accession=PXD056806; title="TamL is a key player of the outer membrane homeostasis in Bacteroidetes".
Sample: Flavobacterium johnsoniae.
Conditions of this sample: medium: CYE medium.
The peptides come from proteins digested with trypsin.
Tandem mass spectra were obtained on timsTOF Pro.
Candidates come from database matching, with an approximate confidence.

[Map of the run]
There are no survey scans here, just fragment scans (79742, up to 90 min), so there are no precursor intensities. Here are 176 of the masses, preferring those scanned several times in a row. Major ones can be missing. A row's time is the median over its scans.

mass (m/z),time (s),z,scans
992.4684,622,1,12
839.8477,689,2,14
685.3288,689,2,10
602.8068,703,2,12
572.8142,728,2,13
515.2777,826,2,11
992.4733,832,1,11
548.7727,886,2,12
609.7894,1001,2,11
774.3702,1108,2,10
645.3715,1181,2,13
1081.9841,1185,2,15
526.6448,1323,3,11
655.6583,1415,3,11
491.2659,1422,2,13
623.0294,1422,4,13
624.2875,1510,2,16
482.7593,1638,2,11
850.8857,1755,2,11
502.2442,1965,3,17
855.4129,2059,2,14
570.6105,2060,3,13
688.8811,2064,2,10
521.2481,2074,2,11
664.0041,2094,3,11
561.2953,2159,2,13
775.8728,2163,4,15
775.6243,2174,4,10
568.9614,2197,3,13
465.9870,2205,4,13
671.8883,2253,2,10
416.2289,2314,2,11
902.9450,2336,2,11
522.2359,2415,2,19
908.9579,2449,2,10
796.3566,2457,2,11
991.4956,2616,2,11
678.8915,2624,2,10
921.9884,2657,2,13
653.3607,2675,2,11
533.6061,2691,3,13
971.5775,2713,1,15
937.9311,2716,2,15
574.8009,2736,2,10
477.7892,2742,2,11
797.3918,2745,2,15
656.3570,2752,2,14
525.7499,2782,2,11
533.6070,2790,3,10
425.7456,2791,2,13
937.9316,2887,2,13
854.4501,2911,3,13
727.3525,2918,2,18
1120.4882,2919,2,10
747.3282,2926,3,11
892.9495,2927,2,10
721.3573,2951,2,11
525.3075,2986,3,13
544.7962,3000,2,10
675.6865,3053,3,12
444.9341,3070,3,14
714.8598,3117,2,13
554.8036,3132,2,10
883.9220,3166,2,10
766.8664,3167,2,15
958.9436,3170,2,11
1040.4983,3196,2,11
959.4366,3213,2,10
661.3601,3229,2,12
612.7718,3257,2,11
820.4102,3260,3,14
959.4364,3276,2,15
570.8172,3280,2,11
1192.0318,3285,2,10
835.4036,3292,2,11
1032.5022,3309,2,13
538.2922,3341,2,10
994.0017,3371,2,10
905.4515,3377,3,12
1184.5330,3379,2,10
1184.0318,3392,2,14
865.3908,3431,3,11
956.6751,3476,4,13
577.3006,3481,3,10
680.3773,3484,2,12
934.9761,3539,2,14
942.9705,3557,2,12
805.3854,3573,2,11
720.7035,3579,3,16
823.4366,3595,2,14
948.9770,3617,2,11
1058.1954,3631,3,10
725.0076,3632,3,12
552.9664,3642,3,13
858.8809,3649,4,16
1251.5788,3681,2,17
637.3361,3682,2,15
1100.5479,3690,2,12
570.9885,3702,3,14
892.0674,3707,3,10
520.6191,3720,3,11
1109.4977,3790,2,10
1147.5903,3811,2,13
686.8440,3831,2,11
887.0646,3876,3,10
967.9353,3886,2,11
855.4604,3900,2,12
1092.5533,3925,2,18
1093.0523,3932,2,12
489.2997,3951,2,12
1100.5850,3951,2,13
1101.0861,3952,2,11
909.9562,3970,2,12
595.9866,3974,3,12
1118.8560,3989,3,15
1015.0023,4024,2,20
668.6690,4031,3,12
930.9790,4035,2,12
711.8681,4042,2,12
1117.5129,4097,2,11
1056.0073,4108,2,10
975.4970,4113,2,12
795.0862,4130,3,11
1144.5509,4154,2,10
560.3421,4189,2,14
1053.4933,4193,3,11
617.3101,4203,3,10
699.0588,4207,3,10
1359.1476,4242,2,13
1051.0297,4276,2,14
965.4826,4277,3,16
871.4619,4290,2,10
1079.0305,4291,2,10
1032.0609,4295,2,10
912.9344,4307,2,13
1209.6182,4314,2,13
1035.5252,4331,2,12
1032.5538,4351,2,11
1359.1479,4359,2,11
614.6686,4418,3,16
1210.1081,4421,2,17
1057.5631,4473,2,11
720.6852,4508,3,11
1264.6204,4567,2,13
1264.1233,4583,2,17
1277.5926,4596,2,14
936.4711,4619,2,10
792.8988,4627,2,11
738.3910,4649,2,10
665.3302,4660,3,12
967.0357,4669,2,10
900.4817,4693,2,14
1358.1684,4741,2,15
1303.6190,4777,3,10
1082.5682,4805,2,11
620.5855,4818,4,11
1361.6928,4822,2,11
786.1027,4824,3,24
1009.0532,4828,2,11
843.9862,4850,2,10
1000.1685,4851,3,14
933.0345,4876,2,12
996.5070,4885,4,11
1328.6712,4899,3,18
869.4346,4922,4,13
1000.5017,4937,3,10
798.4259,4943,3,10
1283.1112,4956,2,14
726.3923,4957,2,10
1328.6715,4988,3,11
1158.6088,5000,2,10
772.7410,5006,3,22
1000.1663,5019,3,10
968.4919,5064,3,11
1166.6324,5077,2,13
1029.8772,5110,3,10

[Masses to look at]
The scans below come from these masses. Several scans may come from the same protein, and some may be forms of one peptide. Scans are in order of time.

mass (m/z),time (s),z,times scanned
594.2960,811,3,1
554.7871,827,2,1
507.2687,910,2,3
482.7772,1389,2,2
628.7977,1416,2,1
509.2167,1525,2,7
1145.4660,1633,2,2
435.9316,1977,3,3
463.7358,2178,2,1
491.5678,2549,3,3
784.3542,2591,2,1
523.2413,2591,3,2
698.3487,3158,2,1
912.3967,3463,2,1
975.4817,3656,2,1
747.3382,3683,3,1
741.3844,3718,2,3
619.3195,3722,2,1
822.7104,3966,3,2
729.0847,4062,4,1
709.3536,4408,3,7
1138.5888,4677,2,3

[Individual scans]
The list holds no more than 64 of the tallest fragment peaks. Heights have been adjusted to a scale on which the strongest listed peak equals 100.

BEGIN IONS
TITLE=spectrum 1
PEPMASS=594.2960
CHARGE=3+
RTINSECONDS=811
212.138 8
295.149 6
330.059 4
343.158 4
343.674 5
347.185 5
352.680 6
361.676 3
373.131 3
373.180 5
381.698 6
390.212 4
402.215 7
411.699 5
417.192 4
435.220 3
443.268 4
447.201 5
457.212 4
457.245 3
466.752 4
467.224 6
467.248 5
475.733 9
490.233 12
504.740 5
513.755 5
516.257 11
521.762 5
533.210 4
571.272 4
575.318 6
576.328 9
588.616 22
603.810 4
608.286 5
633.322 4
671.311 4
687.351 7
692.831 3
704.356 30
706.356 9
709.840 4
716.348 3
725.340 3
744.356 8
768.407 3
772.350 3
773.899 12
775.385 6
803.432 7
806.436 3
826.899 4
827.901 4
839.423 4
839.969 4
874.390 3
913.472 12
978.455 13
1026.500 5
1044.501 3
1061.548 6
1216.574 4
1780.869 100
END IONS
Ions assigned: 343.674 = y6-H2O^2+, 352.680 = y6^2+, 402.215 = y7^2+, 417.192 = b7-NH3^2+, 443.268 = y4-H2O, 457.245 = y8-H2O^2+, 521.762 = y9-H2O^2+, 575.318 = y5, 588.616 = parent-NH3^3+, 704.356 = y6, 709.840 = y12^2+, 725.340 = b12^2+, 773.899 = y13^2+, 803.432 = y7, 913.472 = y8-H2O, 978.455 = b8, 1780.869 = parent
Top candidate: SFKETQEQVENEGKK
Probability: 0.90
Runners-up: n/a

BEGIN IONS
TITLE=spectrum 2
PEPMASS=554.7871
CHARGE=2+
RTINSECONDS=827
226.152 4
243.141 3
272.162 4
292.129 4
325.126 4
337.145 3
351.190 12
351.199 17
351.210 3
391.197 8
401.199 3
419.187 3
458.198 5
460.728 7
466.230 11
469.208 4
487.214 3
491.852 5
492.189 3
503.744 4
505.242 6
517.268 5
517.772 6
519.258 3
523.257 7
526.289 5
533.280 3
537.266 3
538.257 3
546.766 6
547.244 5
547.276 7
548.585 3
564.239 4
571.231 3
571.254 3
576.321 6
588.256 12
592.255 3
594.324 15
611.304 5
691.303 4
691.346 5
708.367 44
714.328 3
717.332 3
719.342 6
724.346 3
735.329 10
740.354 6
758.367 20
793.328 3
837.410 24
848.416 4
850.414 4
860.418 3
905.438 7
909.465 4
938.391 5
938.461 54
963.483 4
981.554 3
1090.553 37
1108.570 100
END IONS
Ions assigned: 272.162 = b3, 351.199 = y3, 391.197 = internal KDF, 401.199 = b4, 460.728 = y8-H2O^2+, 466.230 = y4, 487.214 = internal ENKD, 505.242 = internal NKDF, 517.268 = y9-H2O^2+, 517.772 = y9-H2O^2+ 13C, 594.324 = y5, 691.346 = y6-NH3, 708.367 = y6, 740.354 = b7-H2O, 758.367 = b7, 837.410 = y7, 905.438 = b8, 938.461 = y8, 1108.570 = parent
Top candidate: GLTENKDFGK
Probability: 0.99
Runners-up: n/a

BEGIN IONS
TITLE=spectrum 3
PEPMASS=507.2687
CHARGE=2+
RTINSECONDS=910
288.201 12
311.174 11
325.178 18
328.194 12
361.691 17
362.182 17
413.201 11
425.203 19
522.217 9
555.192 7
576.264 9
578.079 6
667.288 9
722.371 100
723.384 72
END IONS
Ions assigned: 361.691 = y6^2+, 413.201 = internal PISD, 425.203 = y3, 576.264 = internal PISDY, 722.371 = y6
Top candidate: YKPISDYK
Probability: 0.90
Runners-up: n/a

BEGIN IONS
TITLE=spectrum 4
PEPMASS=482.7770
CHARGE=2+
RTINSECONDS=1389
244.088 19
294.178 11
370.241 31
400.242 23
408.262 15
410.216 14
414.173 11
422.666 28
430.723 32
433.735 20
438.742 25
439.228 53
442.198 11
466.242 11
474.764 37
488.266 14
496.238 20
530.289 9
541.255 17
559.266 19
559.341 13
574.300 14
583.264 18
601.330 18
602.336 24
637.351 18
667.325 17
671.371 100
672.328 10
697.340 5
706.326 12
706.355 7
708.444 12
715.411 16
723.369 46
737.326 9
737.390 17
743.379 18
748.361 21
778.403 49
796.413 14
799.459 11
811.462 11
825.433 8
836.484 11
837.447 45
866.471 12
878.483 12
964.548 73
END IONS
Ions assigned: 294.178 = y2, 370.241 = b3, 410.216 = y7-NH3^2+, 496.238 = y4, 671.371 = b6, 706.326 = y6-NH3, 723.369 = y6, 964.548 = parent
Top candidate: KIQVSDFK
Probability: 0.95
Runners-up: n/a

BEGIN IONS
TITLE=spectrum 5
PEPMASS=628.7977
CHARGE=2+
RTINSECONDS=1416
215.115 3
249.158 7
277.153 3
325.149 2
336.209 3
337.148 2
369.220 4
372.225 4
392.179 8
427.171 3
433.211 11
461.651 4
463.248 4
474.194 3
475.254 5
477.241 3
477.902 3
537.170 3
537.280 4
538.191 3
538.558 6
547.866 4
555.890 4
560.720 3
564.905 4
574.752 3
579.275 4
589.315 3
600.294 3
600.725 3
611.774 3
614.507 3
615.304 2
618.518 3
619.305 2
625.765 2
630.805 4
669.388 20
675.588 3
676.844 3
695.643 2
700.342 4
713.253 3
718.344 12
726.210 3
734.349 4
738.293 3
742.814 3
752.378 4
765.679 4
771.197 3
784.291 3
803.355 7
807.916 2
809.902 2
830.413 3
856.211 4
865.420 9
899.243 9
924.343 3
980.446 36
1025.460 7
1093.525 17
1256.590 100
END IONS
Ions assigned: 215.115 = y2-NH3, 249.158 = a2, 277.153 = b2, 392.179 = b3, 433.211 = y7^2+, 475.254 = y4, 589.315 = y5, 700.342 = y6-H2O, 718.344 = y6, 865.420 = y7, 980.446 = y8, 1025.460 = b8, 1093.525 = y9, 1256.590 = parent
Top candidate: YIDFENKDGR
Probability: 0.99
Runners-up: n/a

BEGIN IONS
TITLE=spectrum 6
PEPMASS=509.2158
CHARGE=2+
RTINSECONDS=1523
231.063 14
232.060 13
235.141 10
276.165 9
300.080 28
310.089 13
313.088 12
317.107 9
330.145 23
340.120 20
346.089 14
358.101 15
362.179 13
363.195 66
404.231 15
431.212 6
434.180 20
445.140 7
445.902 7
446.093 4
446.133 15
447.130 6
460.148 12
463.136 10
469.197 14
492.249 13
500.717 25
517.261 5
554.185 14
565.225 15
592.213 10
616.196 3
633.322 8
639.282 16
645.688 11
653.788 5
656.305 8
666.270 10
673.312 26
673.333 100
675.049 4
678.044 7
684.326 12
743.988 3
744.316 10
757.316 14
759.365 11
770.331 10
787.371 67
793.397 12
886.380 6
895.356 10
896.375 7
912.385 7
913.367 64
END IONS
Ions assigned: 231.063 = b2, 317.107 = a3, 363.195 = y3, 492.249 = y4-H2O, 656.305 = y5-NH3, 673.333 = y5, 787.371 = y6
Top candidate: DDNYFTSR
Probability: 0.90
Runners-up: n/a

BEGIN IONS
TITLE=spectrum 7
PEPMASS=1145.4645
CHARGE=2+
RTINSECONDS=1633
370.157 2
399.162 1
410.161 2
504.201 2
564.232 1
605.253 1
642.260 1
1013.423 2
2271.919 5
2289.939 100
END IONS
Ions assigned: 399.162 = b4-H2O, 504.201 = b5, 605.253 = b6, 1013.423 = b10, 2289.939 = parent
Top candidate: TNSNSTSSSFSEDEDGNELNR
Probability: 0.60
Runners-up: another sequence or form (0.40)

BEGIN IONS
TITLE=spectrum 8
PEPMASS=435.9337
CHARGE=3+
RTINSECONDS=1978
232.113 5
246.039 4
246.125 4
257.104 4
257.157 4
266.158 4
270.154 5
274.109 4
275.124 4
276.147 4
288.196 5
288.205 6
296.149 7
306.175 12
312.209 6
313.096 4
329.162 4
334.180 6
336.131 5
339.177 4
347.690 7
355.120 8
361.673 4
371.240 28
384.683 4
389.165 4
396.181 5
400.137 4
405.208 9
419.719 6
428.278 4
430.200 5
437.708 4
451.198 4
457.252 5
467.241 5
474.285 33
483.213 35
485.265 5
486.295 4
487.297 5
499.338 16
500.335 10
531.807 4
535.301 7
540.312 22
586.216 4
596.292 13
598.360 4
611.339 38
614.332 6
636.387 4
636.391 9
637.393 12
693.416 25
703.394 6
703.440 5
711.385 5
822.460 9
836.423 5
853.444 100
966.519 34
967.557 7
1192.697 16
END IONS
Ions assigned: 257.157 = y2-NH3, 355.120 = internal C[Carbamidomethyl]GH, 371.240 = y3, 483.213 = internal C[Carbamidomethyl]GHK, 499.338 = y4, 540.312 = y9^2+, 636.391 = y5, 693.416 = y6, 836.423 = y7-NH3, 853.444 = y7, 966.519 = y8, 1192.697 = y10
Top candidate: ILLLC[Carbamidomethyl]GHKPVR
Probability: 0.99
Runners-up: n/a

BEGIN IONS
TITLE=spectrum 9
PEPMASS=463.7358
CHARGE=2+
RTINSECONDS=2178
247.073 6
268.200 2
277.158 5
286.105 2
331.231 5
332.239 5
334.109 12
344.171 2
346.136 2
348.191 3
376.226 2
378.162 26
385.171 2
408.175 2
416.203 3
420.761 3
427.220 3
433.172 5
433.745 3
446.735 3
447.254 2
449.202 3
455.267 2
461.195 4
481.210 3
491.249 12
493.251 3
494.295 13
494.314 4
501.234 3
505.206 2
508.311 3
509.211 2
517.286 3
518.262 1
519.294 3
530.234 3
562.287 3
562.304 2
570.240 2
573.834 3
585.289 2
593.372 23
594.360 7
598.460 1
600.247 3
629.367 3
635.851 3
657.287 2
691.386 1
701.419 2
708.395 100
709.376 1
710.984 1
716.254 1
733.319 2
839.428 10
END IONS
Ions assigned: 247.073 = internal MD, 331.231 = y3, 334.109 = b3, 348.191 = internal YIA, 378.162 = internal DVY, 433.172 = b4, 447.254 = internal VYIA, 491.249 = internal DVYI, 494.295 = y4, 593.372 = y5, 708.395 = y6, 839.428 = y7
Top candidate: SMDVYIAK
Probability: 0.99
Runners-up: n/a

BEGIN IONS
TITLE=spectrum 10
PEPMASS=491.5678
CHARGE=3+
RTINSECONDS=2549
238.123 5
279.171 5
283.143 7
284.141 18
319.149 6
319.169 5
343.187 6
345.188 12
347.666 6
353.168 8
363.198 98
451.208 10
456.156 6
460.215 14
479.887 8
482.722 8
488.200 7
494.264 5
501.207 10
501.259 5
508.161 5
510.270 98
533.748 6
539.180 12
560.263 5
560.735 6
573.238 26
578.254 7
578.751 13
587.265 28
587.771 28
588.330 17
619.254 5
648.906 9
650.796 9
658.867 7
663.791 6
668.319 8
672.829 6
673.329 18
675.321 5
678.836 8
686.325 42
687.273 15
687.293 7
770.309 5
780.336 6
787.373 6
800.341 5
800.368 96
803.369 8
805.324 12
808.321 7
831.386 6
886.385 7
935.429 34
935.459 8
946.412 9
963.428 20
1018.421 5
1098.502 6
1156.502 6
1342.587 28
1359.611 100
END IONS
Compared with scan 6, this peptide measures about 455.26 Da heavier. The peaks in common include that scan's y3, y5 and y6. Moved by the same mass: scan 6's b2 to 686.325 (b5 here).
Ions assigned: 343.187 = internal WR, 345.188 = y3-H2O, 363.198 = y3, 501.207 = internal RDDN, 510.270 = y4, 573.238 = internal WRDD, 578.751 = y9-NH3^2+, 587.265 = y9^2+, 587.771 = y9^2+ 13C, 668.319 = b5-H2O, 673.329 = y5, 686.325 = b5, 787.373 = y6, 800.368 = b6, 935.429 = a7, 946.412 = b7-NH3, 963.428 = b7, 1156.502 = y9-NH3, 1342.587 = y10-NH3, 1359.611 = y10
Top candidate: IWRDDNYFTSR
Probability: 0.99
Runners-up: n/a

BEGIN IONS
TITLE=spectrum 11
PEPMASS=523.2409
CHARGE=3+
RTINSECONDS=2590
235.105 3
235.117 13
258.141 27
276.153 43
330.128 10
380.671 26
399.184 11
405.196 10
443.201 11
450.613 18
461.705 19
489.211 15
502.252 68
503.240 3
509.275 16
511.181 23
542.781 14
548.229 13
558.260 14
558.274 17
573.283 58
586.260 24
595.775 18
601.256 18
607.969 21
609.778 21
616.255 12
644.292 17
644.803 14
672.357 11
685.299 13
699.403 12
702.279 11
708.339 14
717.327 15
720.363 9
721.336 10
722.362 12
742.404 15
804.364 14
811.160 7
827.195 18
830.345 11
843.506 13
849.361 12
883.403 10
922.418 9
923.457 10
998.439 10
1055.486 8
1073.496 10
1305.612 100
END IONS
Ions assigned: 235.105 = a2, 235.117 = internal PH, 258.141 = y2-H2O, 276.153 = y2, 405.196 = y3, 489.211 = b8-H2O^2+, 502.252 = y4, 573.283 = y5, 586.260 = internal PHTSY, 595.775 = y10-H2O^2+, 644.292 = y11-H2O^2+, 644.803 = y11-NH3^2+, 685.299 = b6, 720.363 = y6, 830.345 = b7-H2O, 883.403 = y7, 1305.612 = y11
Top candidate: FDPHTSYFAPEEK
Probability: 0.99
Runners-up: n/a

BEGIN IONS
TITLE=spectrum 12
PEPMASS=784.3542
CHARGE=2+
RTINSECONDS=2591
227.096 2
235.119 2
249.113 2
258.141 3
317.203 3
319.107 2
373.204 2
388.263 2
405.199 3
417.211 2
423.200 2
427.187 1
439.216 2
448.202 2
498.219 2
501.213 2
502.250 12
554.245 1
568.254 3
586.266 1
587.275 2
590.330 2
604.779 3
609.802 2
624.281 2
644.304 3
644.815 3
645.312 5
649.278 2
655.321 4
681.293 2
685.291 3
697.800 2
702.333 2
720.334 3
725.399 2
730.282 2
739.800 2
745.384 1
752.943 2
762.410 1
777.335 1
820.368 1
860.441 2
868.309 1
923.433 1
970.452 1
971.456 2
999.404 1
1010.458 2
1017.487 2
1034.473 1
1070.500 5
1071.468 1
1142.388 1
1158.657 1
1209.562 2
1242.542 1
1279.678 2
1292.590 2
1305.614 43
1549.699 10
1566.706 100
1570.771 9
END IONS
Same neutral mass as scan 11, in a different charge state and at about the same time. The peaks in common include scan 11's b6, y3, y4 and y11.
Ions assigned: 258.141 = y2-H2O, 405.199 = y3, 423.200 = internal PHTS, 498.219 = b8^2+, 502.250 = y4, 586.266 = internal PHTSY, 604.779 = y10^2+, 644.304 = y11-H2O^2+, 685.291 = b6, 970.452 = y8, 1305.614 = y11
Top candidate: FDPHTSYFAPEEK
Probability: 0.98
Runners-up: n/a

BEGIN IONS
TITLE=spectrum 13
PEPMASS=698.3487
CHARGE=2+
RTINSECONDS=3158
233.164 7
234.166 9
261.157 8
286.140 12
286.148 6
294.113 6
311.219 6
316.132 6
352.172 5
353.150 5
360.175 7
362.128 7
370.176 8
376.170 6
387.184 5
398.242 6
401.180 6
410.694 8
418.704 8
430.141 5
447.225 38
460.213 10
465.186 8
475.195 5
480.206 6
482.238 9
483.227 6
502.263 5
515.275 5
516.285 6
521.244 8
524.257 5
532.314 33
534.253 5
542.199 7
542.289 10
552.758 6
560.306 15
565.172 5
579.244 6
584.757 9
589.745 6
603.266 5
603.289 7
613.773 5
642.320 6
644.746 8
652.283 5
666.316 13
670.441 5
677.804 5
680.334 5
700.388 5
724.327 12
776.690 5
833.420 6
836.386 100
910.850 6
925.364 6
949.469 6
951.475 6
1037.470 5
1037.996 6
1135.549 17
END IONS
Ions assigned: 233.164 = a2, 261.157 = b2, 370.176 = y6^2+, 418.704 = y7^2+, 447.225 = b4, 482.238 = y4, 532.314 = a5, 542.289 = b5-H2O, 560.306 = b5, 836.386 = y7, 949.469 = y8, 1135.549 = y10
Top candidate: IFEGIPQESYGR
Probability: 0.90
Runners-up: n/a

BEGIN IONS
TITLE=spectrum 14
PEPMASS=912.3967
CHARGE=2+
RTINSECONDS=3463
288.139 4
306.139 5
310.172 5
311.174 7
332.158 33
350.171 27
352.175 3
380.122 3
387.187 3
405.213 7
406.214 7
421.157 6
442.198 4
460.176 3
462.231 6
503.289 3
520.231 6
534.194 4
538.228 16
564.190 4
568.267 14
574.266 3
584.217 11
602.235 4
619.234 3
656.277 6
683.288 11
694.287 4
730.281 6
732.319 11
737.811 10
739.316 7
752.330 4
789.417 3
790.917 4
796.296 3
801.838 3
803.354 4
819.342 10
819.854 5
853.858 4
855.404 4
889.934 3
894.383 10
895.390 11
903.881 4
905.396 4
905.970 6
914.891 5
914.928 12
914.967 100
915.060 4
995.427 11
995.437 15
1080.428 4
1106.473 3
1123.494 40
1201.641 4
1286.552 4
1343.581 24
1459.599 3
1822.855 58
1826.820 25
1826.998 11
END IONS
Ions assigned: 310.172 = y2, 332.158 = b3-H2O, 350.171 = b3, 520.231 = b5-H2O, 538.228 = b5, 568.267 = y4, 683.288 = b6-H2O, 737.811 = y11^2+, 819.342 = y12^2+, 853.858 = y13-H2O^2+, 894.383 = y6, 895.390 = y6 13C, 903.881 = parent-NH3^2+, 995.437 = y7, 1106.473 = y8-NH3, 1123.494 = y8, 1286.552 = y9, 1343.581 = y10
Top candidate: VSYMGYQTYYEEYK
Probability: 0.99
Runners-up: n/a

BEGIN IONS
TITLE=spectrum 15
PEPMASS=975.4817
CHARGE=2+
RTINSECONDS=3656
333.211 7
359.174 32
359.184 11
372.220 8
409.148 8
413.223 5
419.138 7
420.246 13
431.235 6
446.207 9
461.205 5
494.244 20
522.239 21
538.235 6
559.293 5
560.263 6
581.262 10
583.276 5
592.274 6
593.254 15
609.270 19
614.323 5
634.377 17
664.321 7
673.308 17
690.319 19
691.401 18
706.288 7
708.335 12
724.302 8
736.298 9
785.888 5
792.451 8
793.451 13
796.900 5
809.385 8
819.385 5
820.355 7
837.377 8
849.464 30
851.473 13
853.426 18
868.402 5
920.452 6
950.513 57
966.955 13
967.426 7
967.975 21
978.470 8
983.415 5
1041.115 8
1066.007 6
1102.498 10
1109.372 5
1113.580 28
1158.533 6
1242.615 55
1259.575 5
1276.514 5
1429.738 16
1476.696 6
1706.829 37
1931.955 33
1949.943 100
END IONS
Ions assigned: 333.211 = y3, 359.174 = b3, 420.246 = y4, 494.244 = a4, 522.239 = b4, 609.270 = b5, 634.377 = y6, 690.319 = b6-H2O, 691.401 = y7, 708.335 = b6, 792.451 = y8, 809.385 = a7, 819.385 = b7-H2O, 820.355 = b7-NH3, 837.377 = b7, 849.464 = y9, 853.426 = y16^2+, 950.513 = y10, 966.955 = parent-NH3^2+, 983.415 = b8-NH3, 1113.580 = y11, 1158.533 = b10, 1242.615 = y12, 1259.575 = b11, 1949.943 = parent
Top candidate: LMNYSVEYTGTGTLSSVK
Probability: 0.99
Runners-up: n/a

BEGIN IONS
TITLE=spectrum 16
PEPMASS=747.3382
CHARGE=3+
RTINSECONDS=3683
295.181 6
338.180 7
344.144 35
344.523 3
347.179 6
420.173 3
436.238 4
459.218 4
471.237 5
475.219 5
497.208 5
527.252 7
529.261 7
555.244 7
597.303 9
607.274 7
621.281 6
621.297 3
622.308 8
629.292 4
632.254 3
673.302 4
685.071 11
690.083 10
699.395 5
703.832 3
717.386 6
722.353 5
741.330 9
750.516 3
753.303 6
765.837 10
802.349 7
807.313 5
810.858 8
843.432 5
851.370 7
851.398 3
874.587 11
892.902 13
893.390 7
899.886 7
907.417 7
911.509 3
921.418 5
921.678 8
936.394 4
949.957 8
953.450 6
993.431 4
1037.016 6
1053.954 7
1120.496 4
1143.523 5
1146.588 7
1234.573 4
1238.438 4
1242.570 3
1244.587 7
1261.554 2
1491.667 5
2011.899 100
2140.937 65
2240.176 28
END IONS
Ions assigned: 338.180 = y2, 344.144 = b3, 621.297 = y5, 722.353 = y6, 741.330 = parent-H2O^3+, 802.349 = y13-NH3^2+, 810.858 = y13^2+, 851.398 = y7, 1120.496 = parent^2+, 1491.667 = y12, 2011.899 = y16, 2140.937 = y17
Top candidate: VEDLYESYFDKETGEPYR
Probability: 0.99
Runners-up: n/a

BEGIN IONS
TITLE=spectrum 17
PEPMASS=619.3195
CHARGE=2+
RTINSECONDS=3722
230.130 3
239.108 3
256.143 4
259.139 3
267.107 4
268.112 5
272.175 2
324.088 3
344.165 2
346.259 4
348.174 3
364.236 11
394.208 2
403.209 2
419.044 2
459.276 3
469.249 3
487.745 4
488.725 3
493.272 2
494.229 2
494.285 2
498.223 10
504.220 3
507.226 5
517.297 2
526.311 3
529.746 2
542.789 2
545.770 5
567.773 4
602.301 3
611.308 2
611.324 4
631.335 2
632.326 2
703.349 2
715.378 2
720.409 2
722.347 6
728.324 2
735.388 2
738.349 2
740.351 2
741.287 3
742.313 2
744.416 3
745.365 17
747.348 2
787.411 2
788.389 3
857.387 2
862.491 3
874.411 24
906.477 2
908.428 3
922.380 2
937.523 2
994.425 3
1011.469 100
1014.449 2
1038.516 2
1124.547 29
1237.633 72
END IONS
Ions assigned: 267.107 = internal HE, 272.175 = y2, 364.236 = b3, 403.209 = y3, 493.272 = b4, 631.335 = y5, 722.347 = b6, 745.365 = y6, 857.387 = y7-NH3, 874.411 = y7, 994.425 = y8-NH3, 1011.469 = y8, 1124.547 = y9, 1237.633 = parent
Top candidate: ILHENDLMPR
Probability: 0.99
Runners-up: n/a

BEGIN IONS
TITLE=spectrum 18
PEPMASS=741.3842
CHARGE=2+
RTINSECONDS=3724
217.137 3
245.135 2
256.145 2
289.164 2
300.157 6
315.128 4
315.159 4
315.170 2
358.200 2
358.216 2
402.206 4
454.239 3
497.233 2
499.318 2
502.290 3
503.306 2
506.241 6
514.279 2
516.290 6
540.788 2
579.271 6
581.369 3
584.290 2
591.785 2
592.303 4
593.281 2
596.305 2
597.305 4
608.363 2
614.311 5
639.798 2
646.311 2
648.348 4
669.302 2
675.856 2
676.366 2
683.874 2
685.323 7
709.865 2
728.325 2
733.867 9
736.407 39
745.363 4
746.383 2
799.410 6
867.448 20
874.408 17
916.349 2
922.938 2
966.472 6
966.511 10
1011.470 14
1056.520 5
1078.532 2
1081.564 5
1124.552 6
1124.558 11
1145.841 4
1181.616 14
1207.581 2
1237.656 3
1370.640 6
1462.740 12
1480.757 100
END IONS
Relative to scan 17, the neutral mass is about 244.13 Da heavier. Recurring here: that scan's y6, y7, y8 and y9. Moved by the same mass: that scan's b3 to 608.363 (b5 here), b6 to 966.472 (b8 here).
Ions assigned: 217.137 = a2, 245.135 = b2, 358.216 = b3, 497.233 = y8-H2O^2+, 506.241 = y8^2+, 516.290 = y4, 608.363 = b5, 675.856 = y11^2+, 745.363 = y6, 874.408 = y7, 966.472 = b8, 1011.470 = y8, 1124.552 = y9, 1237.656 = y10
Top candidate: MLILHENDLMPR
Probability: 0.99
Runners-up: n/a
Further peaks fit a co-eluting peptide: DALTNVMPHVEVR, 2+, precursor 740.88. Ions: 300.157 = b3, 614.311 = b6, 736.407 = y6, 867.448 = y7, 1078.532 = b10, 1181.616 = y10, 1207.581 = b11

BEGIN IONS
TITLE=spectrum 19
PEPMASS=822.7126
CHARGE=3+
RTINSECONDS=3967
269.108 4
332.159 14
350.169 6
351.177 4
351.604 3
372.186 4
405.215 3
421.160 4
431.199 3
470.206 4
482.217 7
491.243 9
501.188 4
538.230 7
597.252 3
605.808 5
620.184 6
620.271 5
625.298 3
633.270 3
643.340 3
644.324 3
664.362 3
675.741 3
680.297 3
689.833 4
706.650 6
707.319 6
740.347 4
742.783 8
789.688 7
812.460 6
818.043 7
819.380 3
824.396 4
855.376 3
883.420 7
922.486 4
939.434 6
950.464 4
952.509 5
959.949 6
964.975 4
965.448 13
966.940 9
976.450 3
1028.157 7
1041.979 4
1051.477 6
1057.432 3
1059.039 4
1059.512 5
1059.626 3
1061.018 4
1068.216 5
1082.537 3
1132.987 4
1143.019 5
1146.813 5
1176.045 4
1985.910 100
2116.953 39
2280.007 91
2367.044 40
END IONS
Compared with scan 14, the neutral mass is about 642.34 Da heavier. The peaks in common include that scan's b3 and b5. Moved by the same mass: that scan's y2 to 952.509 (y8 here), y10 to 1985.910 (y16 here).
Ions assigned: 332.159 = b3-H2O, 350.169 = b3, 372.186 = y3-H2O, 491.243 = y4, 538.230 = b5, 605.808 = y10^2+, 643.340 = y6-H2O, 644.324 = y6-NH3, 789.688 = y19^3+, 819.380 = y13^2+, 883.420 = y14^2+, 952.509 = y8, 1985.910 = y16, 2116.953 = y17, 2280.007 = y18, 2367.044 = y19
Top candidate: VSYMGYQTYYEEYKGLTENK
Probability: 0.99
Runners-up: n/a

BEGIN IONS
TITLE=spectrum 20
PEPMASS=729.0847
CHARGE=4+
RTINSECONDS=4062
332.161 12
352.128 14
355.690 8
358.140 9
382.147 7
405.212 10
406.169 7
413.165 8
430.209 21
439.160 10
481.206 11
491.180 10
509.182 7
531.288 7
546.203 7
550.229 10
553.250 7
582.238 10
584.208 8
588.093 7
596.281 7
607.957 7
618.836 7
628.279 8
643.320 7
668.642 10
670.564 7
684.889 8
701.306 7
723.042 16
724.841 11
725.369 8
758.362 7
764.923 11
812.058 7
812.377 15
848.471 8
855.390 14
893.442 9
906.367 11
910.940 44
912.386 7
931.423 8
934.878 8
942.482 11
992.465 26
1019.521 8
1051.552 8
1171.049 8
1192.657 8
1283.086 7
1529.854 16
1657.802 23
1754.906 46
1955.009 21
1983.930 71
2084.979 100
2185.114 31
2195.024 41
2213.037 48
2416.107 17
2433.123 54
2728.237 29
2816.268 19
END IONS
Relative to scan 14, this peptide measures about 1089.53 Da heavier. Moved by the same mass: scan 14's y4 to 1657.802 (y14 here), y6 to 1983.930 (y16 here), y7 to 2084.979 (y17 here), y8 to 2213.037 (y18 here), y10 to 2433.123 (y20 here).
Ions assigned: 332.161 = b3-H2O, 481.206 = b4, 618.836 = y11^2+, 701.306 = b6, 724.841 = parent-NH3^4+, 855.390 = y21^3+, 910.940 = y15^2+, 912.386 = b8-H2O, 992.465 = y16^2+, 1051.552 = y9, 1657.802 = y14, 1983.930 = y16, 2084.979 = y17, 2195.024 = y18-H2O, 2213.037 = y18, 2416.107 = y20-NH3, 2433.123 = y20
Top candidate: VSYMGYQTYYEEYKGLTENKDFGK
Probability: 0.90
Runners-up: n/a

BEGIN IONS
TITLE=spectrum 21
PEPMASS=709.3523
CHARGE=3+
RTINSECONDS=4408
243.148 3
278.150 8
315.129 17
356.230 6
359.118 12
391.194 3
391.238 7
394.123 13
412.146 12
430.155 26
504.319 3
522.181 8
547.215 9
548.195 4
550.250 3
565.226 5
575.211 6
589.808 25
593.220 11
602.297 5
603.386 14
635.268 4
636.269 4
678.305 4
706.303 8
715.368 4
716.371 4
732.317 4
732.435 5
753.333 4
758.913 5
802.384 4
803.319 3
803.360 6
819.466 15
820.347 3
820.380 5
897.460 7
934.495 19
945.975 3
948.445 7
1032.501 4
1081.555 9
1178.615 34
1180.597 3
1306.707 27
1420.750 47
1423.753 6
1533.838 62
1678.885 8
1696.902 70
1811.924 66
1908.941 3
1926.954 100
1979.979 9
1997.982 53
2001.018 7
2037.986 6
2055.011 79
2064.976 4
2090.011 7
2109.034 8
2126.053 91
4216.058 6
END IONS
Ions assigned: 278.150 = y2, 315.129 = b4, 356.230 = internal LNK, 359.118 = internal GADD, 391.194 = internal YLN, 391.238 = y3, 394.123 = internal DDY, 412.146 = b5-H2O, 430.155 = b5, 504.319 = y4, 565.226 = a6, 575.211 = b6-H2O, 589.808 = y10^2+, 593.220 = b6, 603.386 = y5, 678.305 = a7, 706.303 = b7, 732.435 = y6, 753.333 = b14-H2O^2+, 758.913 = y13-NH3^2+, 803.319 = b8-NH3, 803.360 = b15-NH3^2+, 819.466 = y7, 820.347 = b8, 897.460 = y15-H2O^2+, 934.495 = y8, 948.445 = b9, 1081.555 = y9, 1178.615 = y10, 1306.707 = y11, 1420.750 = y12, 1533.838 = y13, 1678.885 = y14-H2O, 1696.902 = y14, 1811.924 = y15, 1908.941 = y16-H2O, 1926.954 = y16, 1997.982 = y17, 2037.986 = y18-NH3, 2055.011 = y18, 2126.053 = parent
Top candidate: AGADDYLNKPFDSEVLLMK
Probability: 0.99
Runners-up: n/a

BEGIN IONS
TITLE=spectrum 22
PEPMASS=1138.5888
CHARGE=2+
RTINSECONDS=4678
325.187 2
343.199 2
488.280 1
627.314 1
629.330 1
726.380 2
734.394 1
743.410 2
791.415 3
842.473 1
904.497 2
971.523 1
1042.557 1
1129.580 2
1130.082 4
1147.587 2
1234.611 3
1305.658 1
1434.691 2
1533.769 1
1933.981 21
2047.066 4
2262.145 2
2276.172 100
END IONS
Ions assigned: no ion series assigned
Top candidate: no peptide assigned

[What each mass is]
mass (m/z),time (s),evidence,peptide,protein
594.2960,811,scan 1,SFKETQEQVENEGKK,Carboxyl-terminal processing protease (A0A1M5GQG6)
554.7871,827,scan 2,GLTENKDFGK,"Outer membrane receptor proteins, mostly Fe transport (A0A1M5UEQ7)"
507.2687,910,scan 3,YKPISDYK,Carboxyl-terminal processing protease (A0A1M5GQG6)
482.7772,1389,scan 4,KIQVSDFK,"Outer membrane receptor proteins, mostly Fe transport (A0A1M5UEQ7)"
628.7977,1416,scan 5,YIDFENKDGR,Carboxyl-terminal processing protease (A0A1M5GQG6)
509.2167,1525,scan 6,DDNYFTSR,"DNA-binding response regulator, OmpR family, contains REC and winged-helix (WHTH) domain (A0A1M5MBT7)"
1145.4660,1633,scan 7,TNSNSTSSSFSEDEDGNELNR (uncertain),"Outer membrane receptor proteins, mostly Fe transport (A0A1M5UEQ7), if the peptide is right"
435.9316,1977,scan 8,ILLLC[Carbamidomethyl]GHKPVR,Candidate esterase Carbohydrate esterase family 4 (A5FCZ8)
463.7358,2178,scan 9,SMDVYIAK,"DNA-binding response regulator, OmpR family, contains REC and winged-helix (WHTH) domain (A0A1M5MBT7)"
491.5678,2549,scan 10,IWRDDNYFTSR,"DNA-binding response regulator, OmpR family, contains REC and winged-helix (WHTH) domain (A0A1M5MBT7)"
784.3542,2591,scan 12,FDPHTSYFAPEEK,Carboxyl-terminal processing protease (A0A1M5GQG6)
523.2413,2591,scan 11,FDPHTSYFAPEEK,Carboxyl-terminal processing protease (A0A1M5GQG6)
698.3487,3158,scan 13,IFEGIPQESYGR,NADH:ubiquinone reductase (non-electrogenic) (A0A1M5STV2)
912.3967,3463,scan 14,VSYMGYQTYYEEYK,"Outer membrane receptor proteins, mostly Fe transport (A0A1M5UEQ7)"
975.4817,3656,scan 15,LMNYSVEYTGTGTLSSVK,PKD domain containing protein (A5FLY5)
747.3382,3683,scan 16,VEDLYESYFDKETGEPYR,ATP-dependent exonuclease (A0A1M5S170)
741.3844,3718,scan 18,MLILHENDLMPR,"DNA-binding response regulator, OmpR family, contains REC and winged-helix (WHTH) domain (A0A1M5MBT7)"
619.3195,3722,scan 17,ILHENDLMPR,"DNA-binding response regulator, OmpR family, contains REC and winged-helix (WHTH) domain (A0A1M5MBT7)"
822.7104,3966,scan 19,VSYMGYQTYYEEYKGLTENK,"Outer membrane receptor proteins, mostly Fe transport (A0A1M5UEQ7)"
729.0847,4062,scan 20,VSYMGYQTYYEEYKGLTENKDFGK,"Outer membrane receptor proteins, mostly Fe transport (A0A1M5UEQ7)"
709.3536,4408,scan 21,AGADDYLNKPFDSEVLLMK,"DNA-binding response regulator, OmpR family, contains REC and winged-helix (WHTH) domain (A0A1M5MBT7)"
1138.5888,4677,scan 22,no label,-

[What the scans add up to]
- Scans 1, 3, 5, 11 and 12: 4 peptides of Carboxyl-terminal processing protease (SAMN05444388_101511, A0A1M5GQG6). These scans cover residues 244-256, 386-395 and 635-657 of its 727 residues.
- Scans 2, 4, 14, 19 and 20: 5 peptides of Outer membrane receptor proteins, mostly Fe transport (SAMN05444388_113112, A0A1M5UEQ7). These scans cover residues 81-104 and 202-209 of its 920 residues. Scan 7 may belong here too.
- Scans 6, 9, 10, 17, 18 and 21: 6 peptides of DNA-binding response regulator, OmpR family, contains REC and winged-helix (WHTH) domain (SAMN05444388_104116, A0A1M5MBT7). These scans cover residues 98-116, 171-182 and 189-207 of its 238 residues.